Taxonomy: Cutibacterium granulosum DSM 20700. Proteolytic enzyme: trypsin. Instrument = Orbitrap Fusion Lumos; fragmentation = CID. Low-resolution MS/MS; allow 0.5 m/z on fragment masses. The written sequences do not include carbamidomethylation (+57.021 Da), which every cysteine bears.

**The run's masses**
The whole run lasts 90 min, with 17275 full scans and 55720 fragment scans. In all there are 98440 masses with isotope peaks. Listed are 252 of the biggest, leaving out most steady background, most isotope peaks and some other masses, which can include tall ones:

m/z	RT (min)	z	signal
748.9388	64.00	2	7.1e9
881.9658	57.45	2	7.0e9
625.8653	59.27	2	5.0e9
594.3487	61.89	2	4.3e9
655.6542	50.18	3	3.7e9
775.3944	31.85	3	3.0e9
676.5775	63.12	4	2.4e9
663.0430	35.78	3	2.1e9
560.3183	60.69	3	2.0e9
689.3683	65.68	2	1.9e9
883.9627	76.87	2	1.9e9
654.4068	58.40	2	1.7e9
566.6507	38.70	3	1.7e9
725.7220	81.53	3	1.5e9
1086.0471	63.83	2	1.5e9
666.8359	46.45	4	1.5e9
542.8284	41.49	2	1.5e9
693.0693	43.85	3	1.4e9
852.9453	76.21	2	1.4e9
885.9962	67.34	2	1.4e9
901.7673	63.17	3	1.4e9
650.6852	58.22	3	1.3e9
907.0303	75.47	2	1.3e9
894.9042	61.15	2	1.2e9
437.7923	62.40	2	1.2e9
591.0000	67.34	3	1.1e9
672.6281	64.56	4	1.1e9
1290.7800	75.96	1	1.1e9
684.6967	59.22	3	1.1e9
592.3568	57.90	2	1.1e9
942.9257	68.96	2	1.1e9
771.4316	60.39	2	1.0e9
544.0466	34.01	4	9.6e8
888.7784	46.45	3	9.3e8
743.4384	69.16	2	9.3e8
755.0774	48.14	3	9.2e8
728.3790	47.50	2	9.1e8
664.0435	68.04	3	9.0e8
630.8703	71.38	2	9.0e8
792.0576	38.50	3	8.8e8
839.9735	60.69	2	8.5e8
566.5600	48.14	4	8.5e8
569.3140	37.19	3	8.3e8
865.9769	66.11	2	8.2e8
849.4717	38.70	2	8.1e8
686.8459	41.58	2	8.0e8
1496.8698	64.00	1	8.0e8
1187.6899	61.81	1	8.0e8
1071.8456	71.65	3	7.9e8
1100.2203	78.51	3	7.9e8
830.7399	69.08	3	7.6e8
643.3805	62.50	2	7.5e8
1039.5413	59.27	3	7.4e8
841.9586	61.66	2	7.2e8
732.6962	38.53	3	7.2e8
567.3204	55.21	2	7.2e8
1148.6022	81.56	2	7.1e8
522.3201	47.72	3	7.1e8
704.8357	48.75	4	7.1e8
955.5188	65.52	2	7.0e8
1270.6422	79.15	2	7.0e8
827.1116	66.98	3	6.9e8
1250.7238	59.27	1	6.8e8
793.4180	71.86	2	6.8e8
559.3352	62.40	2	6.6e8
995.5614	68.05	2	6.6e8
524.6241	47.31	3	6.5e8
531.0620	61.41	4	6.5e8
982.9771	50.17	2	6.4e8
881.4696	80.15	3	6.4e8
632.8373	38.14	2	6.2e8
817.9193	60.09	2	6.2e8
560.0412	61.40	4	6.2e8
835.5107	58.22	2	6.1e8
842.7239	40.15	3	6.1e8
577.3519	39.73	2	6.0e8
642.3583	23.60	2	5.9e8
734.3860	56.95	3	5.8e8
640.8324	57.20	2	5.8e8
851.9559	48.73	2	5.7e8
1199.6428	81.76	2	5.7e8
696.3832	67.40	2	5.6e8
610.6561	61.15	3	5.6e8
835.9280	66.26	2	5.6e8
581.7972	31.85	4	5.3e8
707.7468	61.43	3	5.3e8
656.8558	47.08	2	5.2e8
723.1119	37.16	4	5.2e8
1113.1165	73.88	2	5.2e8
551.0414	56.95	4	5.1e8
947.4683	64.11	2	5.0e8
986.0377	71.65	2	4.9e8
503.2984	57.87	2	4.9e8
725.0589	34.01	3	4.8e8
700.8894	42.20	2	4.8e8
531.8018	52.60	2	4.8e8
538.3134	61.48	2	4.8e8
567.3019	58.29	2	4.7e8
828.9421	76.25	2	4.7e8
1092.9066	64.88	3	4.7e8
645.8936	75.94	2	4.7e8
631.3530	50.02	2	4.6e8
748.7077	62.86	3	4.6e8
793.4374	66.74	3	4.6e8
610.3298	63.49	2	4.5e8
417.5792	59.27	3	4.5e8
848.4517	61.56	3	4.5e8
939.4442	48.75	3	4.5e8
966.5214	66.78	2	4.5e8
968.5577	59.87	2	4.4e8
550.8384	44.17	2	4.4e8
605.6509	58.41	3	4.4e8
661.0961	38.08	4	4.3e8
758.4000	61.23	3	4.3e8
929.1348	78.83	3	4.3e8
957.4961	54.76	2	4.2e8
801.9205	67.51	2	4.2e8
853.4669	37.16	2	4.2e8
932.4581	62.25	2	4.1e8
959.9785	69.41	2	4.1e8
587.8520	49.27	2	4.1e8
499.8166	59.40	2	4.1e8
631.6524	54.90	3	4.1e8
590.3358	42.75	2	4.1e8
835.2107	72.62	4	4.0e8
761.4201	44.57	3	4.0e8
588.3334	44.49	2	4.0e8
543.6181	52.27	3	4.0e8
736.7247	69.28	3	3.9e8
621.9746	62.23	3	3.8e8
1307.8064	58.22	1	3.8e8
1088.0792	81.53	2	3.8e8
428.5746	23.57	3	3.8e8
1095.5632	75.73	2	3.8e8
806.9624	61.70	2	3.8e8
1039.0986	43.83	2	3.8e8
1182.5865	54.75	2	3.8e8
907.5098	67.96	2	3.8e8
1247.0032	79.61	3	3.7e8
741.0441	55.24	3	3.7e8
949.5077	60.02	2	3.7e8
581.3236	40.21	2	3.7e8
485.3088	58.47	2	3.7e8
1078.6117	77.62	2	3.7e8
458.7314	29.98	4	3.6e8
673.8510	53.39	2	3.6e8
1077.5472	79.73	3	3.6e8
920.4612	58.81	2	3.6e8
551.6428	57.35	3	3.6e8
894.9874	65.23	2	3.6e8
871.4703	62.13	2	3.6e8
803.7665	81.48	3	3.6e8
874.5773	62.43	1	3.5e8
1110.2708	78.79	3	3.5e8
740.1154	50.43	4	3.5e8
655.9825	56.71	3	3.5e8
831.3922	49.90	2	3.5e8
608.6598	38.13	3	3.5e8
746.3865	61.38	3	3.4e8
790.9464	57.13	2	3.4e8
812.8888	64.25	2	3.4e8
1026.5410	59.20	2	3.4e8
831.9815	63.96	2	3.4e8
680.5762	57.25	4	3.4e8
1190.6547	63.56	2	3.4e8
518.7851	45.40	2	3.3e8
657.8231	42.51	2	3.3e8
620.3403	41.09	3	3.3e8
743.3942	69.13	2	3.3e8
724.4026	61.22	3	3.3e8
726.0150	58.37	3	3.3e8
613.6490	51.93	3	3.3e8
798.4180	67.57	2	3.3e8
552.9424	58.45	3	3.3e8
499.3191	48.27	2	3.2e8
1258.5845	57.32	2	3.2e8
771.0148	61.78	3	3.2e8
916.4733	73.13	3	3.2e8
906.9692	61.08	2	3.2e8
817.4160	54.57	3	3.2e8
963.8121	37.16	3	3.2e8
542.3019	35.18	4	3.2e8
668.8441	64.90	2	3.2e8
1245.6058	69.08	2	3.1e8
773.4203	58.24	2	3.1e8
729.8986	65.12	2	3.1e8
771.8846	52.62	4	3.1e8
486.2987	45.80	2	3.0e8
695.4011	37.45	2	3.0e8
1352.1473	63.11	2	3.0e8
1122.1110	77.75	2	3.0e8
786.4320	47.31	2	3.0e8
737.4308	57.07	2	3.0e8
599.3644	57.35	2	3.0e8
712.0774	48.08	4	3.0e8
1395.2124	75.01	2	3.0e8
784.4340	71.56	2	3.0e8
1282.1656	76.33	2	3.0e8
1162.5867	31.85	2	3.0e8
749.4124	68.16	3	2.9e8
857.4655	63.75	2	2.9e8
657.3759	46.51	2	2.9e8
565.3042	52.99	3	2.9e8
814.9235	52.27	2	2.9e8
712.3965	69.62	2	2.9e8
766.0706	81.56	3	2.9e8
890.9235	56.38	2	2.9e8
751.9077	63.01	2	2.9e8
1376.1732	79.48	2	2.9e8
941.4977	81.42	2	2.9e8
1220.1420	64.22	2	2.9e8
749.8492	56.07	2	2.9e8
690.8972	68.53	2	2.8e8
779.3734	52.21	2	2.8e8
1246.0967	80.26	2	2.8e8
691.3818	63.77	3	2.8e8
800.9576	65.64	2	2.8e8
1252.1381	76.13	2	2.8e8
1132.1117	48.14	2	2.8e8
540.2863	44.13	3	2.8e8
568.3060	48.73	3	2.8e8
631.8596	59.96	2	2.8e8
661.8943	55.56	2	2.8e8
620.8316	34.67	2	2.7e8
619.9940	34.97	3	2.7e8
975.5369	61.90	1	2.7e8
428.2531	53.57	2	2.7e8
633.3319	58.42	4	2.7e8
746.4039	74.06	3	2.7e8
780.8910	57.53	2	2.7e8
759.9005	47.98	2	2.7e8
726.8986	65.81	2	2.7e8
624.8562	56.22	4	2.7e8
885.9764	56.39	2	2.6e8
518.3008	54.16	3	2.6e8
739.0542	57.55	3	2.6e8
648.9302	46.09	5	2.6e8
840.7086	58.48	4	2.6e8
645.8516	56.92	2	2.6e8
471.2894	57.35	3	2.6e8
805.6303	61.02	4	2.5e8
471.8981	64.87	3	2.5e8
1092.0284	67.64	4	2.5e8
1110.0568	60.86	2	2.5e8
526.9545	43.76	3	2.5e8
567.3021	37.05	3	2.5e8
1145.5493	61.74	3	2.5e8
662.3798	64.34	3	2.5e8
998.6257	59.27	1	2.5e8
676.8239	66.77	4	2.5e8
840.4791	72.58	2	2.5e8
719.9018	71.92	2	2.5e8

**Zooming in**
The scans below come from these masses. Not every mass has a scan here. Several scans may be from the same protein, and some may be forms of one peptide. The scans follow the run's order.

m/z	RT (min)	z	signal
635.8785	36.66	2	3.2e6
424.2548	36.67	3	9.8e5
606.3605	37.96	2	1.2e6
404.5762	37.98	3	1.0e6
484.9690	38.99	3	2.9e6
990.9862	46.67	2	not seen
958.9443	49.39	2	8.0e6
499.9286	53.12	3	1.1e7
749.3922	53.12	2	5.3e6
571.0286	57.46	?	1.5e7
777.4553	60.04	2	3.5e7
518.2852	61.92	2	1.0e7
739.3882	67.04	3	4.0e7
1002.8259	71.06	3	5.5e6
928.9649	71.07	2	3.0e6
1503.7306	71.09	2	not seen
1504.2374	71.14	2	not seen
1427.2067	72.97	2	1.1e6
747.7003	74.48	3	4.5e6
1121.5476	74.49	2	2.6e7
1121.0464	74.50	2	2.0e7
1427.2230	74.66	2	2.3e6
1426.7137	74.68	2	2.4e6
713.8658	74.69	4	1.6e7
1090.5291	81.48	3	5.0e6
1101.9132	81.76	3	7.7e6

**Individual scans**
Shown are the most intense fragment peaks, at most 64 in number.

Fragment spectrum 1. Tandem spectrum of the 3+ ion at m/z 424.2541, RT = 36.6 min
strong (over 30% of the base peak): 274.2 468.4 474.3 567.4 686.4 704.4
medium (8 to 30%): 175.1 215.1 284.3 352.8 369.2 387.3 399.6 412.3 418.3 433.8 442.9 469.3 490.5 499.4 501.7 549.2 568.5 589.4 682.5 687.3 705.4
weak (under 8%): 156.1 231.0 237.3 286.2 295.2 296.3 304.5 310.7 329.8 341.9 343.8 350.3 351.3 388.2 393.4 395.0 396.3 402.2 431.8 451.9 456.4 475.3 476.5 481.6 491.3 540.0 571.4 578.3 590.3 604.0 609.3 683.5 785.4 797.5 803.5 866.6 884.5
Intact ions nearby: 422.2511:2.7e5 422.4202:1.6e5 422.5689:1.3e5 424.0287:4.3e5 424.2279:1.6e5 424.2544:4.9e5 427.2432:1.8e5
Match: RLVVVDDSIVR
ID confidence: 99%
Alternatives: none in contention
Protein: Amidophosphoribosyltransferase (purF, U1GEA0)
Peak identities: 175.1 is y(1)+ | 274.2 is y(2)+ | 387.3 is y(3)+ | 474.3 is y(4)+ | 589.4 is y(5)+ | 295.2 is y(5)++ | 704.4 is y(6)+ | 352.8 is y(6)++ | 803.5 is y(7)+ | 402.2 is y(7)++ | 451.9 is y(8)++ | 501.7 is y(9)++ | 369.2 is b(3)+ | 468.4 is b(4)+ | 567.4 is b(5)+ | 284.3 is b(5)++ | 682.5 is b(6)+ | 341.9 is b(6)++ | 797.5 is b(7)+ | 399.6 is b(7)++ | 884.5 is b(8)+ | 499.4 is b(9)++ | 785.4 is y(7)-H2O+ | 433.8 is b(8)-H2O++ | 490.5 is b(9)-H2O++ | 442.9 is b(8)++ or y(8)-H2O++ | 418.3 is parent-H2O+++ | 388.2 is y(3)+ M+1 | 469.3 is b(4)+ M+1 | 475.3 is y(4)+ M+1 | 568.5 is b(5)+ M+1 | 590.3 is y(5)+ M+1 | 705.4 is y(6)+ M+1

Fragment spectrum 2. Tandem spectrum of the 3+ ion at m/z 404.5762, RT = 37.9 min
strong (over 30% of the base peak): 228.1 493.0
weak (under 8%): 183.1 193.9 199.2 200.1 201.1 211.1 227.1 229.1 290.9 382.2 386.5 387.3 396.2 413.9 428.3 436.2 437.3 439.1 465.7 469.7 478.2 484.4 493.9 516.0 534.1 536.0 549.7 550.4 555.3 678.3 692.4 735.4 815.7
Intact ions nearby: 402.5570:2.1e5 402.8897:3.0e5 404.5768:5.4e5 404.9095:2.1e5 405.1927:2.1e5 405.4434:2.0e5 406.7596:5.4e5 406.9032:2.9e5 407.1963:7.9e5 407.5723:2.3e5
Match: LNPLRDVISGK
ID confidence: 90%
Alternatives: none in contention
Protein: Amidophosphoribosyltransferase (purF, U1GEA0)
Peak identities: 493.0 is y(9)++ | 549.7 is y(10)++ | 228.1 is b(2)+ | 211.1 is b(2)-NH3+

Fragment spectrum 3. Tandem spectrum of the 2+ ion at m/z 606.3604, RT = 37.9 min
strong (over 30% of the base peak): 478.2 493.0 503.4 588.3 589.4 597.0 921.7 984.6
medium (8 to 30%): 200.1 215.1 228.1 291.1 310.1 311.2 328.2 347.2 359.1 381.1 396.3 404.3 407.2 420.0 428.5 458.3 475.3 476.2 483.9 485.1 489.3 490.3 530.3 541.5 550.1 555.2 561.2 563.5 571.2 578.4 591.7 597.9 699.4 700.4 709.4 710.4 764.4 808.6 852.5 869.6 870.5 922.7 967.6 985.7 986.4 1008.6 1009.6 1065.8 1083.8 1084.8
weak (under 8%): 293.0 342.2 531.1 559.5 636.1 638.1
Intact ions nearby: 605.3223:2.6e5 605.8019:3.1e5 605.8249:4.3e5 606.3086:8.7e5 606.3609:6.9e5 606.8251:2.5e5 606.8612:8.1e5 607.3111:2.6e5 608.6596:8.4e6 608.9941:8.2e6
Same neutral mass as scan 2, at another charge and at about the same time. The peaks in common include that scan's b(2)+, y(9)++ and y(10)++.
Match: LNPLRDVISGK
ID confidence: 99%
Alternatives: none in contention
Protein: Amidophosphoribosyltransferase (purF, U1GEA0)
Peak identities: 291.1 is y(3)+ | 404.3 is y(4)+ | 503.4 is y(5)+ | 984.6 is y(9)+ | 493.0 is y(9)++ | 550.1 is y(10)++ | 228.1 is b(2)+ | 709.4 is b(6)+ | 808.6 is b(7)+ | 921.7 is b(8)+ | 1008.6 is b(9)+ | 1065.8 is b(10)+ | 869.6 is y(8)-H2O+ | 967.6 is y(9)-NH3+ | 200.1 is a(2)+ | 597.0 is parent-H2O++ | 710.4 is b(6)+ M+1 | 922.7 is b(8)+ M+1 | 985.7 is y(9)+ M+1 | 1009.6 is b(9)+ M+1

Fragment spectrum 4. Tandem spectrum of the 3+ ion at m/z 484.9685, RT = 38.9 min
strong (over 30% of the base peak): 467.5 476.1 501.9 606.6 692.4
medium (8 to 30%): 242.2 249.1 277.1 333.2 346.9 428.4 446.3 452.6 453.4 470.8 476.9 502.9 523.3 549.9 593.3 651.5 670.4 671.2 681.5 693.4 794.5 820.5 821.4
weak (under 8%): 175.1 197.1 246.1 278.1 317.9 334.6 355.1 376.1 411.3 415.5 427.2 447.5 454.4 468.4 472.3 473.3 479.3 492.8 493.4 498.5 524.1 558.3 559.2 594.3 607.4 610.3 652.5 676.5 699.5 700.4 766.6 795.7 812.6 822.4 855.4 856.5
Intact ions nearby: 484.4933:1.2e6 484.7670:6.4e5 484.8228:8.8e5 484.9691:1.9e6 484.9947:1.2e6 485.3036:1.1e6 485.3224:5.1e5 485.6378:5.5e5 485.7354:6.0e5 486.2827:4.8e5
Match: LKLNPLRDVISGK
ID confidence: 45%
Alternatives: none in contention
Protein: Amidophosphoribosyltransferase (purF, U1GEA0), if the peptide is right
Peak identities: 492.8 is y(9)++ | 549.9 is y(10)++ | 606.6 is y(11)++ | 670.4 is y(12)++ | 242.2 is b(2)+ | 476.1 is b(8)++

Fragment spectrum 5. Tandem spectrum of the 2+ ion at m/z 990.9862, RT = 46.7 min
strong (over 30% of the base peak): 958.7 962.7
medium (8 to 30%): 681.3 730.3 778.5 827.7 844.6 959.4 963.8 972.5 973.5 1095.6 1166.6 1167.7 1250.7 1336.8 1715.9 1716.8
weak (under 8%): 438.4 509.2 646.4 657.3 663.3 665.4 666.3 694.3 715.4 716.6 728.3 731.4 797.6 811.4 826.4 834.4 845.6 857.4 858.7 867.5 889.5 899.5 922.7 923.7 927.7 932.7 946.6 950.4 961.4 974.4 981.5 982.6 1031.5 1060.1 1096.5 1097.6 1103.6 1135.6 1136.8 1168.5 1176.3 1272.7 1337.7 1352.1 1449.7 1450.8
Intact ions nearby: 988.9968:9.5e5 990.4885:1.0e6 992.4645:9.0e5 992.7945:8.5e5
Match: no confident match

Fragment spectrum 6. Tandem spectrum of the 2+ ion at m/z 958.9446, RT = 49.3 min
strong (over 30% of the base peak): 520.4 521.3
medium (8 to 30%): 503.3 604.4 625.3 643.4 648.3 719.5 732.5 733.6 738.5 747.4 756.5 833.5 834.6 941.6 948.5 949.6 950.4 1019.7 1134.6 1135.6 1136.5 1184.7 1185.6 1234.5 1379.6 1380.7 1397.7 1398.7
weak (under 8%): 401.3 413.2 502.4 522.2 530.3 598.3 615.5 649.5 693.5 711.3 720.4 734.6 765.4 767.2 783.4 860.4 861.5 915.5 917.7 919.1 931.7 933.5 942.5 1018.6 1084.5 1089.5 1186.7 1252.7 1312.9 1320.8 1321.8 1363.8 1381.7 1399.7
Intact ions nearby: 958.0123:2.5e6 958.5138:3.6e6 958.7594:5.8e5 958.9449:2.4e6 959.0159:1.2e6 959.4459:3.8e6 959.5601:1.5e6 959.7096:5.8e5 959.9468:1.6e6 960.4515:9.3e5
Match: YSTTGSSVWDNAQPTFR
ID confidence: 99%
Alternatives: none in contention
Protein: Amidophosphoribosyltransferase (purF, U1GEA0)
Peak identities: 520.4 is y(4)+ | 648.3 is y(5)+ | 719.5 is y(6)+ | 833.5 is y(7)+ | 948.5 is y(8)+ | 1134.6 is y(9)+ | 1320.8 is y(11)+ | 783.4 is b(8)+ | 1084.5 is b(10)+ | 1397.7 is b(13)+ | 502.4 is y(4)-H2O+ | 503.3 is y(4)-NH3+ | 765.4 is b(8)-H2O+ | 1252.7 is b(12)-NH3+ | 1379.6 is b(13)-H2O+ | 1380.7 is b(13)-NH3+ | 521.3 is y(4)+ M+1 | 649.5 is y(5)+ M+1 | 720.4 is y(6)+ M+1 | 834.6 is y(7)+ M+1 | 949.6 is y(8)+ M+1 | 1321.8 is y(11)+ M+1 | 1381.7 is b(13)-NH3+ M+1

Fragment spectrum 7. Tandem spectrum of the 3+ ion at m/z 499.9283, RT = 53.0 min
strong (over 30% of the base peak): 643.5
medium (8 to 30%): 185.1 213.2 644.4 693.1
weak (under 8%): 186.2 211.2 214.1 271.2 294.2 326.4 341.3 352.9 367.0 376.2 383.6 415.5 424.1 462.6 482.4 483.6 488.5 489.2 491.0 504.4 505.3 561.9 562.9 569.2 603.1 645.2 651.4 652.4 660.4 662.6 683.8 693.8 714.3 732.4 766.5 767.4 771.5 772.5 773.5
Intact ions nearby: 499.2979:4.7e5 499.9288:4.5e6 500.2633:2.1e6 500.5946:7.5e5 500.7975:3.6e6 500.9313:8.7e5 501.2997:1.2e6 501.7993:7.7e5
Match: LVYFGMYALQHR
ID confidence: 90%
Alternatives: none in contention
Protein: Amidophosphoribosyltransferase (purF, U1GEA0)
Peak identities: 488.5 is y(8)++ | 561.9 is y(9)++ | 643.5 is y(10)++ | 693.1 is y(11)++ | 213.2 is b(2)+ | 376.2 is b(3)+ | 294.2 is y(2)-H2O+ | 185.1 is a(2)+

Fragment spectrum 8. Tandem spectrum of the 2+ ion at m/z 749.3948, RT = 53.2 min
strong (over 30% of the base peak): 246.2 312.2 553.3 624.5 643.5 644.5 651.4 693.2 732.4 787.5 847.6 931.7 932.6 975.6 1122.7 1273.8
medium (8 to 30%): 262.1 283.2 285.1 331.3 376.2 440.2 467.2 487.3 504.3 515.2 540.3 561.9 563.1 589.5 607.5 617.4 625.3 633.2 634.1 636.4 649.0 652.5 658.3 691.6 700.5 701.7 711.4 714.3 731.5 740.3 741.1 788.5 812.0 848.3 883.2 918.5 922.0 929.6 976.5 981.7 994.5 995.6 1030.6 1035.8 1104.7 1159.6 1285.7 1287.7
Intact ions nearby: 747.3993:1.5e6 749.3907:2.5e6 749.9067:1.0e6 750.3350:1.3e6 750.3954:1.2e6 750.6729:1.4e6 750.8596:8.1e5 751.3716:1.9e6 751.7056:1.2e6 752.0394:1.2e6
Same neutral mass as scan 7, in a different charge state and at about the same time. The peaks in common include that scan's b(3)+, y(9)++, y(10)++ and y(11)++.
Match: LVYFGMYALQHR
ID confidence: 90%
Alternatives: none in contention
Protein: Amidophosphoribosyltransferase (purF, U1GEA0)
Peak identities: 312.2 is y(2)+ | 440.2 is y(3)+ | 553.3 is y(4)+ | 624.5 is y(5)+ | 787.5 is y(6)+ | 918.5 is y(7)+ | 975.6 is y(8)+ | 1122.7 is y(9)+ | 561.9 is y(9)++ | 1285.7 is y(10)+ | 643.5 is y(10)++ | 693.2 is y(11)++ | 376.2 is b(3)+ | 711.4 is b(6)+ | 1030.6 is a(9)+ | 740.3 is parent-H2O++ | 625.3 is y(5)+ M+1 | 788.5 is y(6)+ M+1 | 976.5 is y(8)+ M+1

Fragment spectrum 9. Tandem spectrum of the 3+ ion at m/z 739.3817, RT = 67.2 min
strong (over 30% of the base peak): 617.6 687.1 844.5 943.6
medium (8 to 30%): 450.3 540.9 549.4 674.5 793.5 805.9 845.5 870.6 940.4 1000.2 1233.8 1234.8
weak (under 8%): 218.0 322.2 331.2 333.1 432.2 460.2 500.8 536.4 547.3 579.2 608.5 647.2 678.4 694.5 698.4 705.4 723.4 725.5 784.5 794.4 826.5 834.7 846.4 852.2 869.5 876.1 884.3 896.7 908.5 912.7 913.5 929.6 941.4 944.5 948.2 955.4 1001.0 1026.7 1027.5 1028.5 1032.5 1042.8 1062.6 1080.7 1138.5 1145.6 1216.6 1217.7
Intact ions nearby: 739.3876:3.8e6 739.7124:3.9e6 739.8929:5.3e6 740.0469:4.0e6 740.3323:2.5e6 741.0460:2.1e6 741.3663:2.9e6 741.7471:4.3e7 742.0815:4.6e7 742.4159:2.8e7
Match: GCIFEYVYLARPDTVISGR
ID confidence: 98%
Alternatives: none in contention
Protein: Amidophosphoribosyltransferase (purF, U1GEA0)
Peak identities: 432.2 is y(4)+ | 844.5 is y(8)+ | 500.8 is y(9)++ | 536.4 is y(10)++ | 674.5 is y(12)++ | 805.9 is y(14)++ | 943.6 is y(16)++ | 1000.2 is y(17)++ | 218.0 is b(2)+ | 331.2 is b(3)+ | 869.5 is b(7)+ | 1032.5 is b(8)+ | 1145.6 is b(9)+ | 1216.6 is b(10)+ | 687.1 is b(11)++ | 826.5 is y(8)-H2O+ | 460.2 is b(4)-H2O+ | 940.4 is b(16)-H2O++ | 450.3 is y(12)+++ or a(4)+ | 845.5 is y(8)+ M+1 | 1217.7 is b(10)+ M+1

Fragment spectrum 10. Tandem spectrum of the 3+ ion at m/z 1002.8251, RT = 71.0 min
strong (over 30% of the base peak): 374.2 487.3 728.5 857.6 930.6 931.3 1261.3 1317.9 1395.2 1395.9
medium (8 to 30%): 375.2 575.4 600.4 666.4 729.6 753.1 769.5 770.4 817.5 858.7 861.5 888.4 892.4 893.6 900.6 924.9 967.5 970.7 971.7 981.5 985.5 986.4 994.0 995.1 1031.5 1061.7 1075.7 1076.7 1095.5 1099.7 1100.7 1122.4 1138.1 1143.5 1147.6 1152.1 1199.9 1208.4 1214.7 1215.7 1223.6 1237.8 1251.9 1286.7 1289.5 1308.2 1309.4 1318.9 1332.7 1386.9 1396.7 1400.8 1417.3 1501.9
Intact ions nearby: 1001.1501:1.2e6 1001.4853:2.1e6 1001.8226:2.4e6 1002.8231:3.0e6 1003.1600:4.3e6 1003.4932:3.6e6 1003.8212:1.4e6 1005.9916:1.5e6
Match: SMPDGGGLALAHNGNLTN(+0.98)ADELEQLIAQR
ID confidence: 70%
Alternatives: SMPDGGGLALAHN(+0.98)GNLTNADELEQLIAQR - 5%
The peaks do not settle the modification site.
Protein: Amidophosphoribosyltransferase (purF, U1GEA0), if the peptide is right
Peak identities (first sequence): 374.2 is y(3)+ | 487.3 is y(4)+ | 600.4 is y(5)+ | 728.5 is y(6)+ | 857.6 is y(7)+ | 970.7 is y(8)+ | 1099.7 is y(9)+ | 1214.7 is y(10)+ | 1400.8 is y(12)+ | 1501.9 is y(13)+ | 893.6 is y(16)++ | 1395.2 is y(27)++ | 930.6 is y(27)+++ | 861.5 is b(18)++ | 1075.7 is b(22)++ | 1308.2 is b(26)-H2O++ | 375.2 is y(3)+ M+1 | 729.6 is y(6)+ M+1 | 858.7 is y(7)+ M+1 | 1100.7 is y(9)+ M+1 | 1215.7 is y(10)+ M+1

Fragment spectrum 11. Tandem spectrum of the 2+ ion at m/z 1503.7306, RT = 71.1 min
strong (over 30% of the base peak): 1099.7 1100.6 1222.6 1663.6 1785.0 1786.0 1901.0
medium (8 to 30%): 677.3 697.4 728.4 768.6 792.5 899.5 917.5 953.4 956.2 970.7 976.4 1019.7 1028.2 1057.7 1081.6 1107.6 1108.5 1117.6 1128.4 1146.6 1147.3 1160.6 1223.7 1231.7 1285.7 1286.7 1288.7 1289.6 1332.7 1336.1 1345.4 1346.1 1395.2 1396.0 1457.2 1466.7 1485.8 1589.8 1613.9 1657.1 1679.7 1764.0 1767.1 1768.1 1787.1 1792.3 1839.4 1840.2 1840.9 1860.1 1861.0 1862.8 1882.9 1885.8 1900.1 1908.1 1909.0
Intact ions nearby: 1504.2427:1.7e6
Match: SMPDGGGLALAHN(+0.98)GNLTNADELEQLIAQR
ID confidence: 90%
Alternatives: none in contention
Protein: Amidophosphoribosyltransferase (purF, U1GEA0)
Peak identities: 728.4 is y(6)+ | 970.7 is y(8)+ | 1099.7 is y(9)+ | 1285.7 is y(11)+ | 1613.9 is y(14)+ | 1785.0 is y(16)+ | 1900.1 is y(17)+ | 1146.6 is y(21)++ | 1231.7 is y(23)++ | 1288.7 is y(25)++ | 899.5 is b(10)+ | 1107.6 is b(12)+ | 1222.6 is b(13)+ | 1081.6 is y(9)-H2O+ | 1882.9 is y(17)-NH3+ | 697.4 is b(8)-H2O+ | 1589.8 is b(17)-H2O+ | 1108.5 is b(12)+ M+1 | 1223.7 is b(13)+ M+1 | 1786.0 is y(16)+ M+1

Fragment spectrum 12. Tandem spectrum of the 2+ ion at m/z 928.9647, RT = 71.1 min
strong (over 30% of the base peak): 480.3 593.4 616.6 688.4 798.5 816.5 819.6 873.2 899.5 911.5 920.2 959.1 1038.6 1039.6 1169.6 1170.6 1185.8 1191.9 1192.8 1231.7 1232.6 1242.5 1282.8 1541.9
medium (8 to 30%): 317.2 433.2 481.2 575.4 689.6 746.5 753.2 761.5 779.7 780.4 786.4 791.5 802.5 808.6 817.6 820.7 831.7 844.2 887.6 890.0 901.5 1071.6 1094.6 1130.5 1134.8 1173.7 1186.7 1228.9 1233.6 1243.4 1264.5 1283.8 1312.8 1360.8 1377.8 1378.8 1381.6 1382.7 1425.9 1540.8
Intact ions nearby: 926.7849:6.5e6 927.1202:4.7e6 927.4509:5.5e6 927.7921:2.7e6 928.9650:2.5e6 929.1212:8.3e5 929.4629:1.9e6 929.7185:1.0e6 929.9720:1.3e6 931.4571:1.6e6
Match: GAFSLVLMDDNTLYAAR
ID confidence: 99%
Alternatives: none in contention
Protein: Amidophosphoribosyltransferase (purF, U1GEA0)
Peak identities: 317.2 is y(3)+ | 480.3 is y(4)+ | 593.4 is y(5)+ | 808.6 is y(7)+ | 1038.6 is y(9)+ | 1169.6 is y(10)+ | 1282.8 is y(11)+ | 1381.6 is y(12)+ | 575.4 is b(6)+ | 688.4 is b(7)+ | 819.6 is b(8)+ | 1264.5 is b(12)+ | 1377.8 is b(13)+ | 1540.8 is b(14)+ | 1360.8 is b(13)-NH3+ | 920.2 is parent-H2O++ | 481.2 is y(4)+ M+1 | 689.6 is b(7)+ M+1 | 820.7 is b(8)+ M+1 | 1170.6 is y(10)+ M+1 | 1283.8 is y(11)+ M+1 | 1378.8 is b(13)+ M+1

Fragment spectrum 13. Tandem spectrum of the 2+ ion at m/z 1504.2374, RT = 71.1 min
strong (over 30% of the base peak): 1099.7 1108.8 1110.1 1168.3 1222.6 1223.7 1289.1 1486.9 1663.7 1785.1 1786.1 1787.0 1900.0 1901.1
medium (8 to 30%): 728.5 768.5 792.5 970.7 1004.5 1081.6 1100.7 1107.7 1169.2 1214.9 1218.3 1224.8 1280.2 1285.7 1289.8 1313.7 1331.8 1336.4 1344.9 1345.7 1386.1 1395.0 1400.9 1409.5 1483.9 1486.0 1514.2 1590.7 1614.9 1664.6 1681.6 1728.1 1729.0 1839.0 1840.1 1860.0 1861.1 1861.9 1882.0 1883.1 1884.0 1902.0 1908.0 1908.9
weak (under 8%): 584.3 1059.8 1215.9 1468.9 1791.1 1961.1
Match: SMPDGGGLALAHN(+0.98)GNLTNADELEQLIAQR at M+1
ID confidence: 55%
Alternatives: SMPDGGGLALAHN(+0.98)GNLTN(+0.98)ADELEQLIAQR - 30%
Protein: Amidophosphoribosyltransferase (purF, U1GEA0)
Peak identities (first sequence): 728.5 is y(6)+ | 1099.7 is y(9)+ | 1214.9 is y(10)+ | 1285.7 is y(11)+ | 1728.1 is y(15)+ | 1785.1 is y(16)+ | 1900.0 is y(17)+ | 1289.1 is y(25)++ | 1395.0 is y(27)++ | 1107.7 is b(12)+ | 1222.6 is b(13)+ | 1908.0 is b(20)+ | 1483.9 is y(13)-NH3+ | 1882.0 is y(17)-H2O+ | 584.3 is b(7)-H2O+ | 768.5 is b(9)-H2O+ | 1590.7 is b(17)-NH3+ | 970.7 is y(8)+ or b(11)+ | 1100.7 is y(9)+ M+1 | 1215.9 is y(10)+ M+1 | 1223.7 is b(13)+ M+1 | 1729.0 is y(15)+ M+1 | 1786.1 is y(16)+ M+1 | 1883.1 is y(17)-H2O+ M+1 | 1901.1 is y(17)+ M+1 | 1908.9 is b(20)+ M+1

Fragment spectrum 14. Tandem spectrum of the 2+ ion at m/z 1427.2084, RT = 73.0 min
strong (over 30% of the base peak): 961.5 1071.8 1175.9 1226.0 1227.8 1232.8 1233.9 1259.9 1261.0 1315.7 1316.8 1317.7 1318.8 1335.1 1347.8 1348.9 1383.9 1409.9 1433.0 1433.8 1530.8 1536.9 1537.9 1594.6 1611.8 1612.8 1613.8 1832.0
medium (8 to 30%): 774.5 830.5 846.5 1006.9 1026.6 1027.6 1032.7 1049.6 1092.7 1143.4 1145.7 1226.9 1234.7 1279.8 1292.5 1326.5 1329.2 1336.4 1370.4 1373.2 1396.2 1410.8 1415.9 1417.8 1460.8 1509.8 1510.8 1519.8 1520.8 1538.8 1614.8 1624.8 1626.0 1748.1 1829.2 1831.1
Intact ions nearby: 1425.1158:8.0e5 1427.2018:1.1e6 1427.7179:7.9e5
Match: DMGLVSQVFDEATLN(+0.98)SLAGHLAIGHTR
ID confidence: 85%
Alternatives: none in contention
Protein: Amidophosphoribosyltransferase (purF, U1GEA0)
Peak identities: 961.5 is y(9)+ | 1032.7 is y(10)+ | 1145.7 is y(11)+ | 1232.8 is y(12)+ | 1347.8 is y(13)+ | 1460.8 is y(14)+ | 830.5 is b(8)+ | 1092.7 is b(10)+ | 1292.5 is b(12)+ | 1233.9 is y(12)+ M+1 | 1348.9 is y(13)+ M+1

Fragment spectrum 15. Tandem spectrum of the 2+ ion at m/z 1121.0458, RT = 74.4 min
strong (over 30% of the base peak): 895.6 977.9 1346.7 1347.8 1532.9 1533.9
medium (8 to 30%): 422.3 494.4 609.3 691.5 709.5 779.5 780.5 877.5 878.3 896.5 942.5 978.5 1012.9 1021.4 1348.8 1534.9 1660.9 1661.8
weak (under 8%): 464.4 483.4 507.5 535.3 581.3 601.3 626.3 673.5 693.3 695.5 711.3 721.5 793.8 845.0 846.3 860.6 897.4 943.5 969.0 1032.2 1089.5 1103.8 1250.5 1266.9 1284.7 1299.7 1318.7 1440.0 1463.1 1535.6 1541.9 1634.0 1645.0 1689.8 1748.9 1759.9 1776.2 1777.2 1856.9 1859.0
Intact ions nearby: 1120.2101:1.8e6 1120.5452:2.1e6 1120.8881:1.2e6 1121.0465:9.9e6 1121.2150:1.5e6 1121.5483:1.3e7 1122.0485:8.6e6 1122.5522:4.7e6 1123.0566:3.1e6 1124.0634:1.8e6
Match: ISSPPVQWPCFYGIDFATR
ID confidence: 99%
Alternatives: none in contention
Protein: Amidophosphoribosyltransferase (purF, U1GEA0)
Peak identities: 494.4 is y(4)+ | 609.3 is y(5)+ | 779.5 is y(7)+ | 942.5 is y(8)+ | 1089.5 is y(9)+ | 1346.7 is y(11)+ | 1532.9 is y(12)+ | 1660.9 is y(13)+ | 1759.9 is y(14)+ | 1856.9 is y(15)+ | 977.9 is y(16)++ | 1021.4 is y(17)++ | 581.3 is b(6)+ | 709.5 is b(7)+ | 895.6 is b(8)+ | 1299.7 is b(11)+ | 464.4 is b(5)-H2O+ | 691.5 is b(7)-H2O+ | 877.5 is b(8)-H2O+ | 780.5 is y(7)+ M+1 | 896.5 is b(8)+ M+1 | 943.5 is y(8)+ M+1 | 1347.8 is y(11)+ M+1 | 1533.9 is y(12)+ M+1 | 1661.8 is y(13)+ M+1

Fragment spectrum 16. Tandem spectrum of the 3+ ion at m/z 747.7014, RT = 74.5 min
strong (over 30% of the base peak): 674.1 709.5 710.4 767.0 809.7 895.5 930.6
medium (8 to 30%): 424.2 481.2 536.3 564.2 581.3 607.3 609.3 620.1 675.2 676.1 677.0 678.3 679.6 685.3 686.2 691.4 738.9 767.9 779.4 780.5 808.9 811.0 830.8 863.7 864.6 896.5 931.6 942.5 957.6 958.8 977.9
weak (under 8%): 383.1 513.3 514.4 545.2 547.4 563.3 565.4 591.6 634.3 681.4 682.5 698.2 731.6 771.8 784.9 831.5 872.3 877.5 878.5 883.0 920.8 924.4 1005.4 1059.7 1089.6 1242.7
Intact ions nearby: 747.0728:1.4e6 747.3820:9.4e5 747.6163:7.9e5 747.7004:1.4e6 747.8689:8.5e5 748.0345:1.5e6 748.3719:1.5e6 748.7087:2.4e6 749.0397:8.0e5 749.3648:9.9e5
Same neutral mass as scan 15, at another charge and at about the same time. Shared peaks include that scan's b(6)+, b(7)+, b(8)+, y(5)+, y(7)+, y(8)+, y(9)+ and y(16)++.
Match: ISSPPVQWPCFYGIDFATR
ID confidence: 90%
Alternatives: none in contention
Protein: Amidophosphoribosyltransferase (purF, U1GEA0)
Peak identities: 609.3 is y(5)+ | 779.4 is y(7)+ | 942.5 is y(8)+ | 1089.6 is y(9)+ | 545.2 is y(9)++ | 674.1 is y(11)++ | 767.0 is y(12)++ | 830.8 is y(13)++ | 977.9 is y(16)++ | 581.3 is b(6)+ | 709.5 is b(7)+ | 895.5 is b(8)+ | 563.3 is b(6)-H2O+ | 691.4 is b(7)-H2O+ | 877.5 is b(8)-H2O+ | 681.4 is a(7)+ | 710.4 is b(7)+ M+1 | 780.5 is y(7)+ M+1 | 896.5 is b(8)+ M+1

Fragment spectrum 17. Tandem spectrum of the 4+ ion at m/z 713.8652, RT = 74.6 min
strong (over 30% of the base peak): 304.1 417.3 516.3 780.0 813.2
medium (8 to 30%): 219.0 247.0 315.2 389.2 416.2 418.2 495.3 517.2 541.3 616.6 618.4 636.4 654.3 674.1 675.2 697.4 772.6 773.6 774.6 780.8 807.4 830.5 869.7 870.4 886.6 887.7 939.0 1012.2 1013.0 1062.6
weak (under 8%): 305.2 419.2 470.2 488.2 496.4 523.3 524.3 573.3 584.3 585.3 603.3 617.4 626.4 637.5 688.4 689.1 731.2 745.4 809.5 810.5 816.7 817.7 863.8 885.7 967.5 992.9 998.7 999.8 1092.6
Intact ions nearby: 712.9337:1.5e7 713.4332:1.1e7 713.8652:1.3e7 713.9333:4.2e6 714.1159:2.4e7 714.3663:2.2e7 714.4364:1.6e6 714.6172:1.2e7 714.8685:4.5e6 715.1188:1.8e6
Match: DMGLVSQVFDEATLNSLAGHLAIGHTR
ID confidence: 98%
Alternatives: none in contention
Protein: Amidophosphoribosyltransferase (purF, U1GEA0)
Peak identities: 470.2 is y(4)+ | 654.3 is y(6)+ | 674.1 is y(13)++ | 816.7 is y(16)++ | 1012.2 is y(19)++ | 780.0 is y(22)+++ | 813.2 is y(23)+++ | 869.7 is y(25)+++ | 247.0 is b(2)+ | 304.1 is b(3)+ | 417.3 is b(4)+ | 516.3 is b(5)+ | 603.3 is b(6)+ | 830.5 is b(8)+ | 1092.6 is b(10)+ | 697.4 is b(13)++ | 636.4 is y(6)-H2O+ | 886.6 is y(8)-H2O+ | 688.4 is b(13)-H2O++ | 219.0 is a(2)+ | 389.2 is a(4)+ | 488.2 is a(5)+ | 418.2 is b(4)+ M+1 | 517.2 is b(5)+ M+1

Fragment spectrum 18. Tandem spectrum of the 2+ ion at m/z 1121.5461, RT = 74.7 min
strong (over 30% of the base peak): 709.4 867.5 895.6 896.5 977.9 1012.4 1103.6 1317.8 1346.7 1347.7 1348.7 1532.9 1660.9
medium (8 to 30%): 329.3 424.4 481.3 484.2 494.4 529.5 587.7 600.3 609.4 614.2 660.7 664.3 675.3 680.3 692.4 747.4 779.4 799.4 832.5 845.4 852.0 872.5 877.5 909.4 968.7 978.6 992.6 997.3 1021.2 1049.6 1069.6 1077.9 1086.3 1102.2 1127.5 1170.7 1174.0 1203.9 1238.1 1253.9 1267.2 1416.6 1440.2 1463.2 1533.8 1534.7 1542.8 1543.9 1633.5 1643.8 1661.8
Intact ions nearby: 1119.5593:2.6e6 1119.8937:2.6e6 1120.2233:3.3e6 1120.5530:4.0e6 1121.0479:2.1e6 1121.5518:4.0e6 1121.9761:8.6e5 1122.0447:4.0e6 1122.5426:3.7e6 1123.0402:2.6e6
Match: ISSPPVQWPCFYGIDFATR at M+1
ID confidence: 99%
Alternatives: none in contention
Protein: Amidophosphoribosyltransferase (purF, U1GEA0)
Peak identities: 494.4 is y(4)+ | 609.4 is y(5)+ | 779.4 is y(7)+ | 1346.7 is y(11)+ | 1532.9 is y(12)+ | 1660.9 is y(13)+ | 977.9 is y(16)++ | 1021.2 is y(17)++ | 709.4 is b(7)+ | 895.6 is b(8)+ | 992.6 is b(9)+ | 329.3 is y(3)-H2O+ | 1643.8 is y(13)-NH3+ | 692.4 is b(7)-NH3+ | 877.5 is b(8)-H2O+ | 867.5 is a(8)+ | 1347.7 is y(11)+ M+1 | 1533.8 is y(12)+ M+1 | 1661.8 is y(13)+ M+1

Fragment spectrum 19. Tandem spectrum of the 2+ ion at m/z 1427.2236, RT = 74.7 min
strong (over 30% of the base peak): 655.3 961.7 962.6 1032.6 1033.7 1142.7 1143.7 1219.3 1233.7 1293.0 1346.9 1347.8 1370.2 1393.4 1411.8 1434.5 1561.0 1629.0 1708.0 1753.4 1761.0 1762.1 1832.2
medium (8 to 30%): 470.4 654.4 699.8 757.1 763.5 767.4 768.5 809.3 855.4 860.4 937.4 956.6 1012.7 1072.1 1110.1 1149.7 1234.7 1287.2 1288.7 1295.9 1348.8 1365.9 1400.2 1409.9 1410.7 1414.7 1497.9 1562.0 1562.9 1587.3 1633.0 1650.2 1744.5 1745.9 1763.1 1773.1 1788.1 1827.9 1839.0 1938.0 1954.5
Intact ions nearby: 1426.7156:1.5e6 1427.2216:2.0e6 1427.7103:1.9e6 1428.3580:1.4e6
Match: DMGLVSQVFDEATLNSLAGHLAIGHTR at M+1
ID confidence: 45%
Alternatives: DMGLVSQVFDEATLN(+0.98)SLAGHLAIGHTR - 40%
Deamidation and a 13C precursor both add about 1 Da.
Protein: Amidophosphoribosyltransferase (purF, U1GEA0)
Peak identities (first sequence): 470.4 is y(4)+ | 654.4 is y(6)+ | 767.4 is y(7)+ | 961.7 is y(9)+ | 1032.6 is y(10)+ | 1346.9 is y(13)+ | 1561.0 is y(15)+ | 1761.0 is y(17)+ | 1708.0 is b(16)+ | 1347.8 is y(13)+ M+1 | 1562.0 is y(15)+ M+1

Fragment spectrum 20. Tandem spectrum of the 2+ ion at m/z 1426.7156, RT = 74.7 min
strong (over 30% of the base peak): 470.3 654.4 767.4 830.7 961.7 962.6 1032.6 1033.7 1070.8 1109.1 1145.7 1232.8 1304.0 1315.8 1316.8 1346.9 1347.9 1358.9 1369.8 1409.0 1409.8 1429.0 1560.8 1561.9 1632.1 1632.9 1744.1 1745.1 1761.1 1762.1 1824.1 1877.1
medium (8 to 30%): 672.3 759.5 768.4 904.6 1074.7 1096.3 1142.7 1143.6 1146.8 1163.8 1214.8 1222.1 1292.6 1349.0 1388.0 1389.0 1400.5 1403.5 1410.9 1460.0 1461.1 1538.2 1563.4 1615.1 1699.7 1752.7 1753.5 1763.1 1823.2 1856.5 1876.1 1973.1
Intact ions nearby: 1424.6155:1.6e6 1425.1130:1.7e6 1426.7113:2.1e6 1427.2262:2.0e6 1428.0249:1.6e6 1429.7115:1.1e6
The same neutral mass as scan 17, in a different charge state and at about the same time. Shared peaks include that scan's b(8)+, y(4)+ and y(6)+.
Match: DMGLVSQVFDEATLNSLAGHLAIGHTR
ID confidence: 90%
Alternatives: none in contention
Protein: Amidophosphoribosyltransferase (purF, U1GEA0)
Peak identities: 470.3 is y(4)+ | 654.4 is y(6)+ | 767.4 is y(7)+ | 904.6 is y(8)+ | 961.7 is y(9)+ | 1032.6 is y(10)+ | 1145.7 is y(11)+ | 1232.8 is y(12)+ | 1346.9 is y(13)+ | 1460.0 is y(14)+ | 1560.8 is y(15)+ | 1632.1 is y(16)+ | 1761.1 is y(17)+ | 1876.1 is y(18)+ | 1304.0 is y(25)++ | 830.7 is b(8)+ | 1292.6 is b(12)+ | 1214.8 is y(12)-H2O+ | 1615.1 is y(16)-NH3+ | 1074.7 is b(10)-H2O+ | 768.4 is y(7)+ M+1 | 962.6 is y(9)+ M+1 | 1146.8 is y(11)+ M+1 | 1461.1 is y(14)+ M+1 | 1561.9 is y(15)+ M+1 | 1632.9 is y(16)+ M+1 | 1877.1 is y(18)+ M+1

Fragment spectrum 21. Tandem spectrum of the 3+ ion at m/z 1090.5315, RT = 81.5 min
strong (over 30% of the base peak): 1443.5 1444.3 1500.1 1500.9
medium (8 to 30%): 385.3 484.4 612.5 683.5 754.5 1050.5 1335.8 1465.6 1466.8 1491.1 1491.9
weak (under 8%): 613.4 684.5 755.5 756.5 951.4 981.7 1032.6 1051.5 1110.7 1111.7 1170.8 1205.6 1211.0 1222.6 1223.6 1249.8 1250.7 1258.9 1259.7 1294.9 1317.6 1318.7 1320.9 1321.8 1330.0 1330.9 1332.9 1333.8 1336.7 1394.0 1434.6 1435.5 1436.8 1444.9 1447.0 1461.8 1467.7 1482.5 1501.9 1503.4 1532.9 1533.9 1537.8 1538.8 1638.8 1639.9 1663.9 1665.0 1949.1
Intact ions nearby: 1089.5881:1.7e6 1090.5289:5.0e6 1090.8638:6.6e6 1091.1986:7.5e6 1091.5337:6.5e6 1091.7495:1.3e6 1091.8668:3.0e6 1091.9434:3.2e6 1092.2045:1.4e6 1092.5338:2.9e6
Match: MDSSNDTSLVTALMATYDGSVEQVAAQVLPR
ID confidence: 90%
Alternatives: none in contention
Protein: Amidophosphoribosyltransferase (purF, U1GEA0)
Peak identities: 385.3 is y(3)+ | 484.4 is y(4)+ | 612.5 is y(5)+ | 683.5 is y(6)+ | 754.5 is y(7)+ | 981.7 is y(9)+ | 951.4 is b(9)+ | 1050.5 is b(10)+ | 1222.6 is b(12)+ | 1537.8 is b(15)+ | 1638.8 is b(16)+ | 1258.9 is b(24)++ | 1443.5 is b(28)++ | 1500.1 is b(29)++ | 1503.4 is y(29)-H2O++ | 1032.6 is b(10)-H2O+ | 1205.6 is b(12)-NH3+ | 1317.6 is b(13)-H2O+ | 1318.7 is b(13)-NH3+ | 1249.8 is b(24)-H2O++ | 1320.9 is b(26)-H2O++ | 1335.8 is b(13)+ or y(13)-H2O+ | 1491.1 is b(29)-H2O++ or b(29)-NH3++ | 613.4 is y(5)+ M+1 | 684.5 is y(6)+ M+1 | 755.5 is y(7)+ M+1 | 1051.5 is b(10)+ M+1 | 1223.6 is b(12)+ M+1 | 1538.8 is b(15)+ M+1 | 1639.9 is b(16)+ M+1

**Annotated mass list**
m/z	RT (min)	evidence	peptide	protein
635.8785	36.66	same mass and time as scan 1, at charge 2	RLVVVDDSIVR	purF
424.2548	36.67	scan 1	RLVVVDDSIVR	purF
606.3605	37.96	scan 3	LNPLRDVISGK	purF
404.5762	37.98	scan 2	LNPLRDVISGK	purF
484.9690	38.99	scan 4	LKLNPLRDVISGK (only a guess)	purF, if the peptide is right
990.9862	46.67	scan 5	not assigned	-
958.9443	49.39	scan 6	YSTTGSSVWDNAQPTFR	purF
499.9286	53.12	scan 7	LVYFGMYALQHR	purF
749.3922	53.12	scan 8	LVYFGMYALQHR	purF
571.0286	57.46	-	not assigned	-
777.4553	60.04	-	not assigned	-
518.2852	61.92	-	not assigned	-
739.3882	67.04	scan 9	GCIFEYVYLARPDTVISGR	purF
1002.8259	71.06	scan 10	SMPDGGGLALAHNGNLTN(+0.98)ADELEQLIAQR (uncertain)	purF, if the peptide is right
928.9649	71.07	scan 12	GAFSLVLMDDNTLYAAR	purF
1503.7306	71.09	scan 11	SMPDGGGLALAHN(+0.98)GNLTNADELEQLIAQR	purF
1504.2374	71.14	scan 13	SMPDGGGLALAHN(+0.98)GNLTNADELEQLIAQR at M+1 (modification uncertain)	purF
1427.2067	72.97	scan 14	DMGLVSQVFDEATLN(+0.98)SLAGHLAIGHTR	purF
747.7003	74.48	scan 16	ISSPPVQWPCFYGIDFATR	purF
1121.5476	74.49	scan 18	ISSPPVQWPCFYGIDFATR at M+1	purF
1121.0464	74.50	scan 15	ISSPPVQWPCFYGIDFATR	purF
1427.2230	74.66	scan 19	DMGLVSQVFDEATLNSLAGHLAIGHTR at M+1 (uncertain)	purF
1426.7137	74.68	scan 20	DMGLVSQVFDEATLNSLAGHLAIGHTR	purF
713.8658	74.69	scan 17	DMGLVSQVFDEATLNSLAGHLAIGHTR	purF
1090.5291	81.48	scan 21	MDSSNDTSLVTALMATYDGSVEQVAAQVLPR	purF
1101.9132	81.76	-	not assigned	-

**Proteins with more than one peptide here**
- Scans 1, 2, 3, 6, 7, 8, 9, 11, 12, 13, 14, 15, 16, 17, 18, 19, 20 and 21: 10 peptides of Amidophosphoribosyltransferase (purF, U1GEA0). These scans cover residues 38-49, 69-141, 153-183, 186-202, 264-282, 358-379 and 402-420 of its 498 residues. Scans 4 and 10 may belong here too.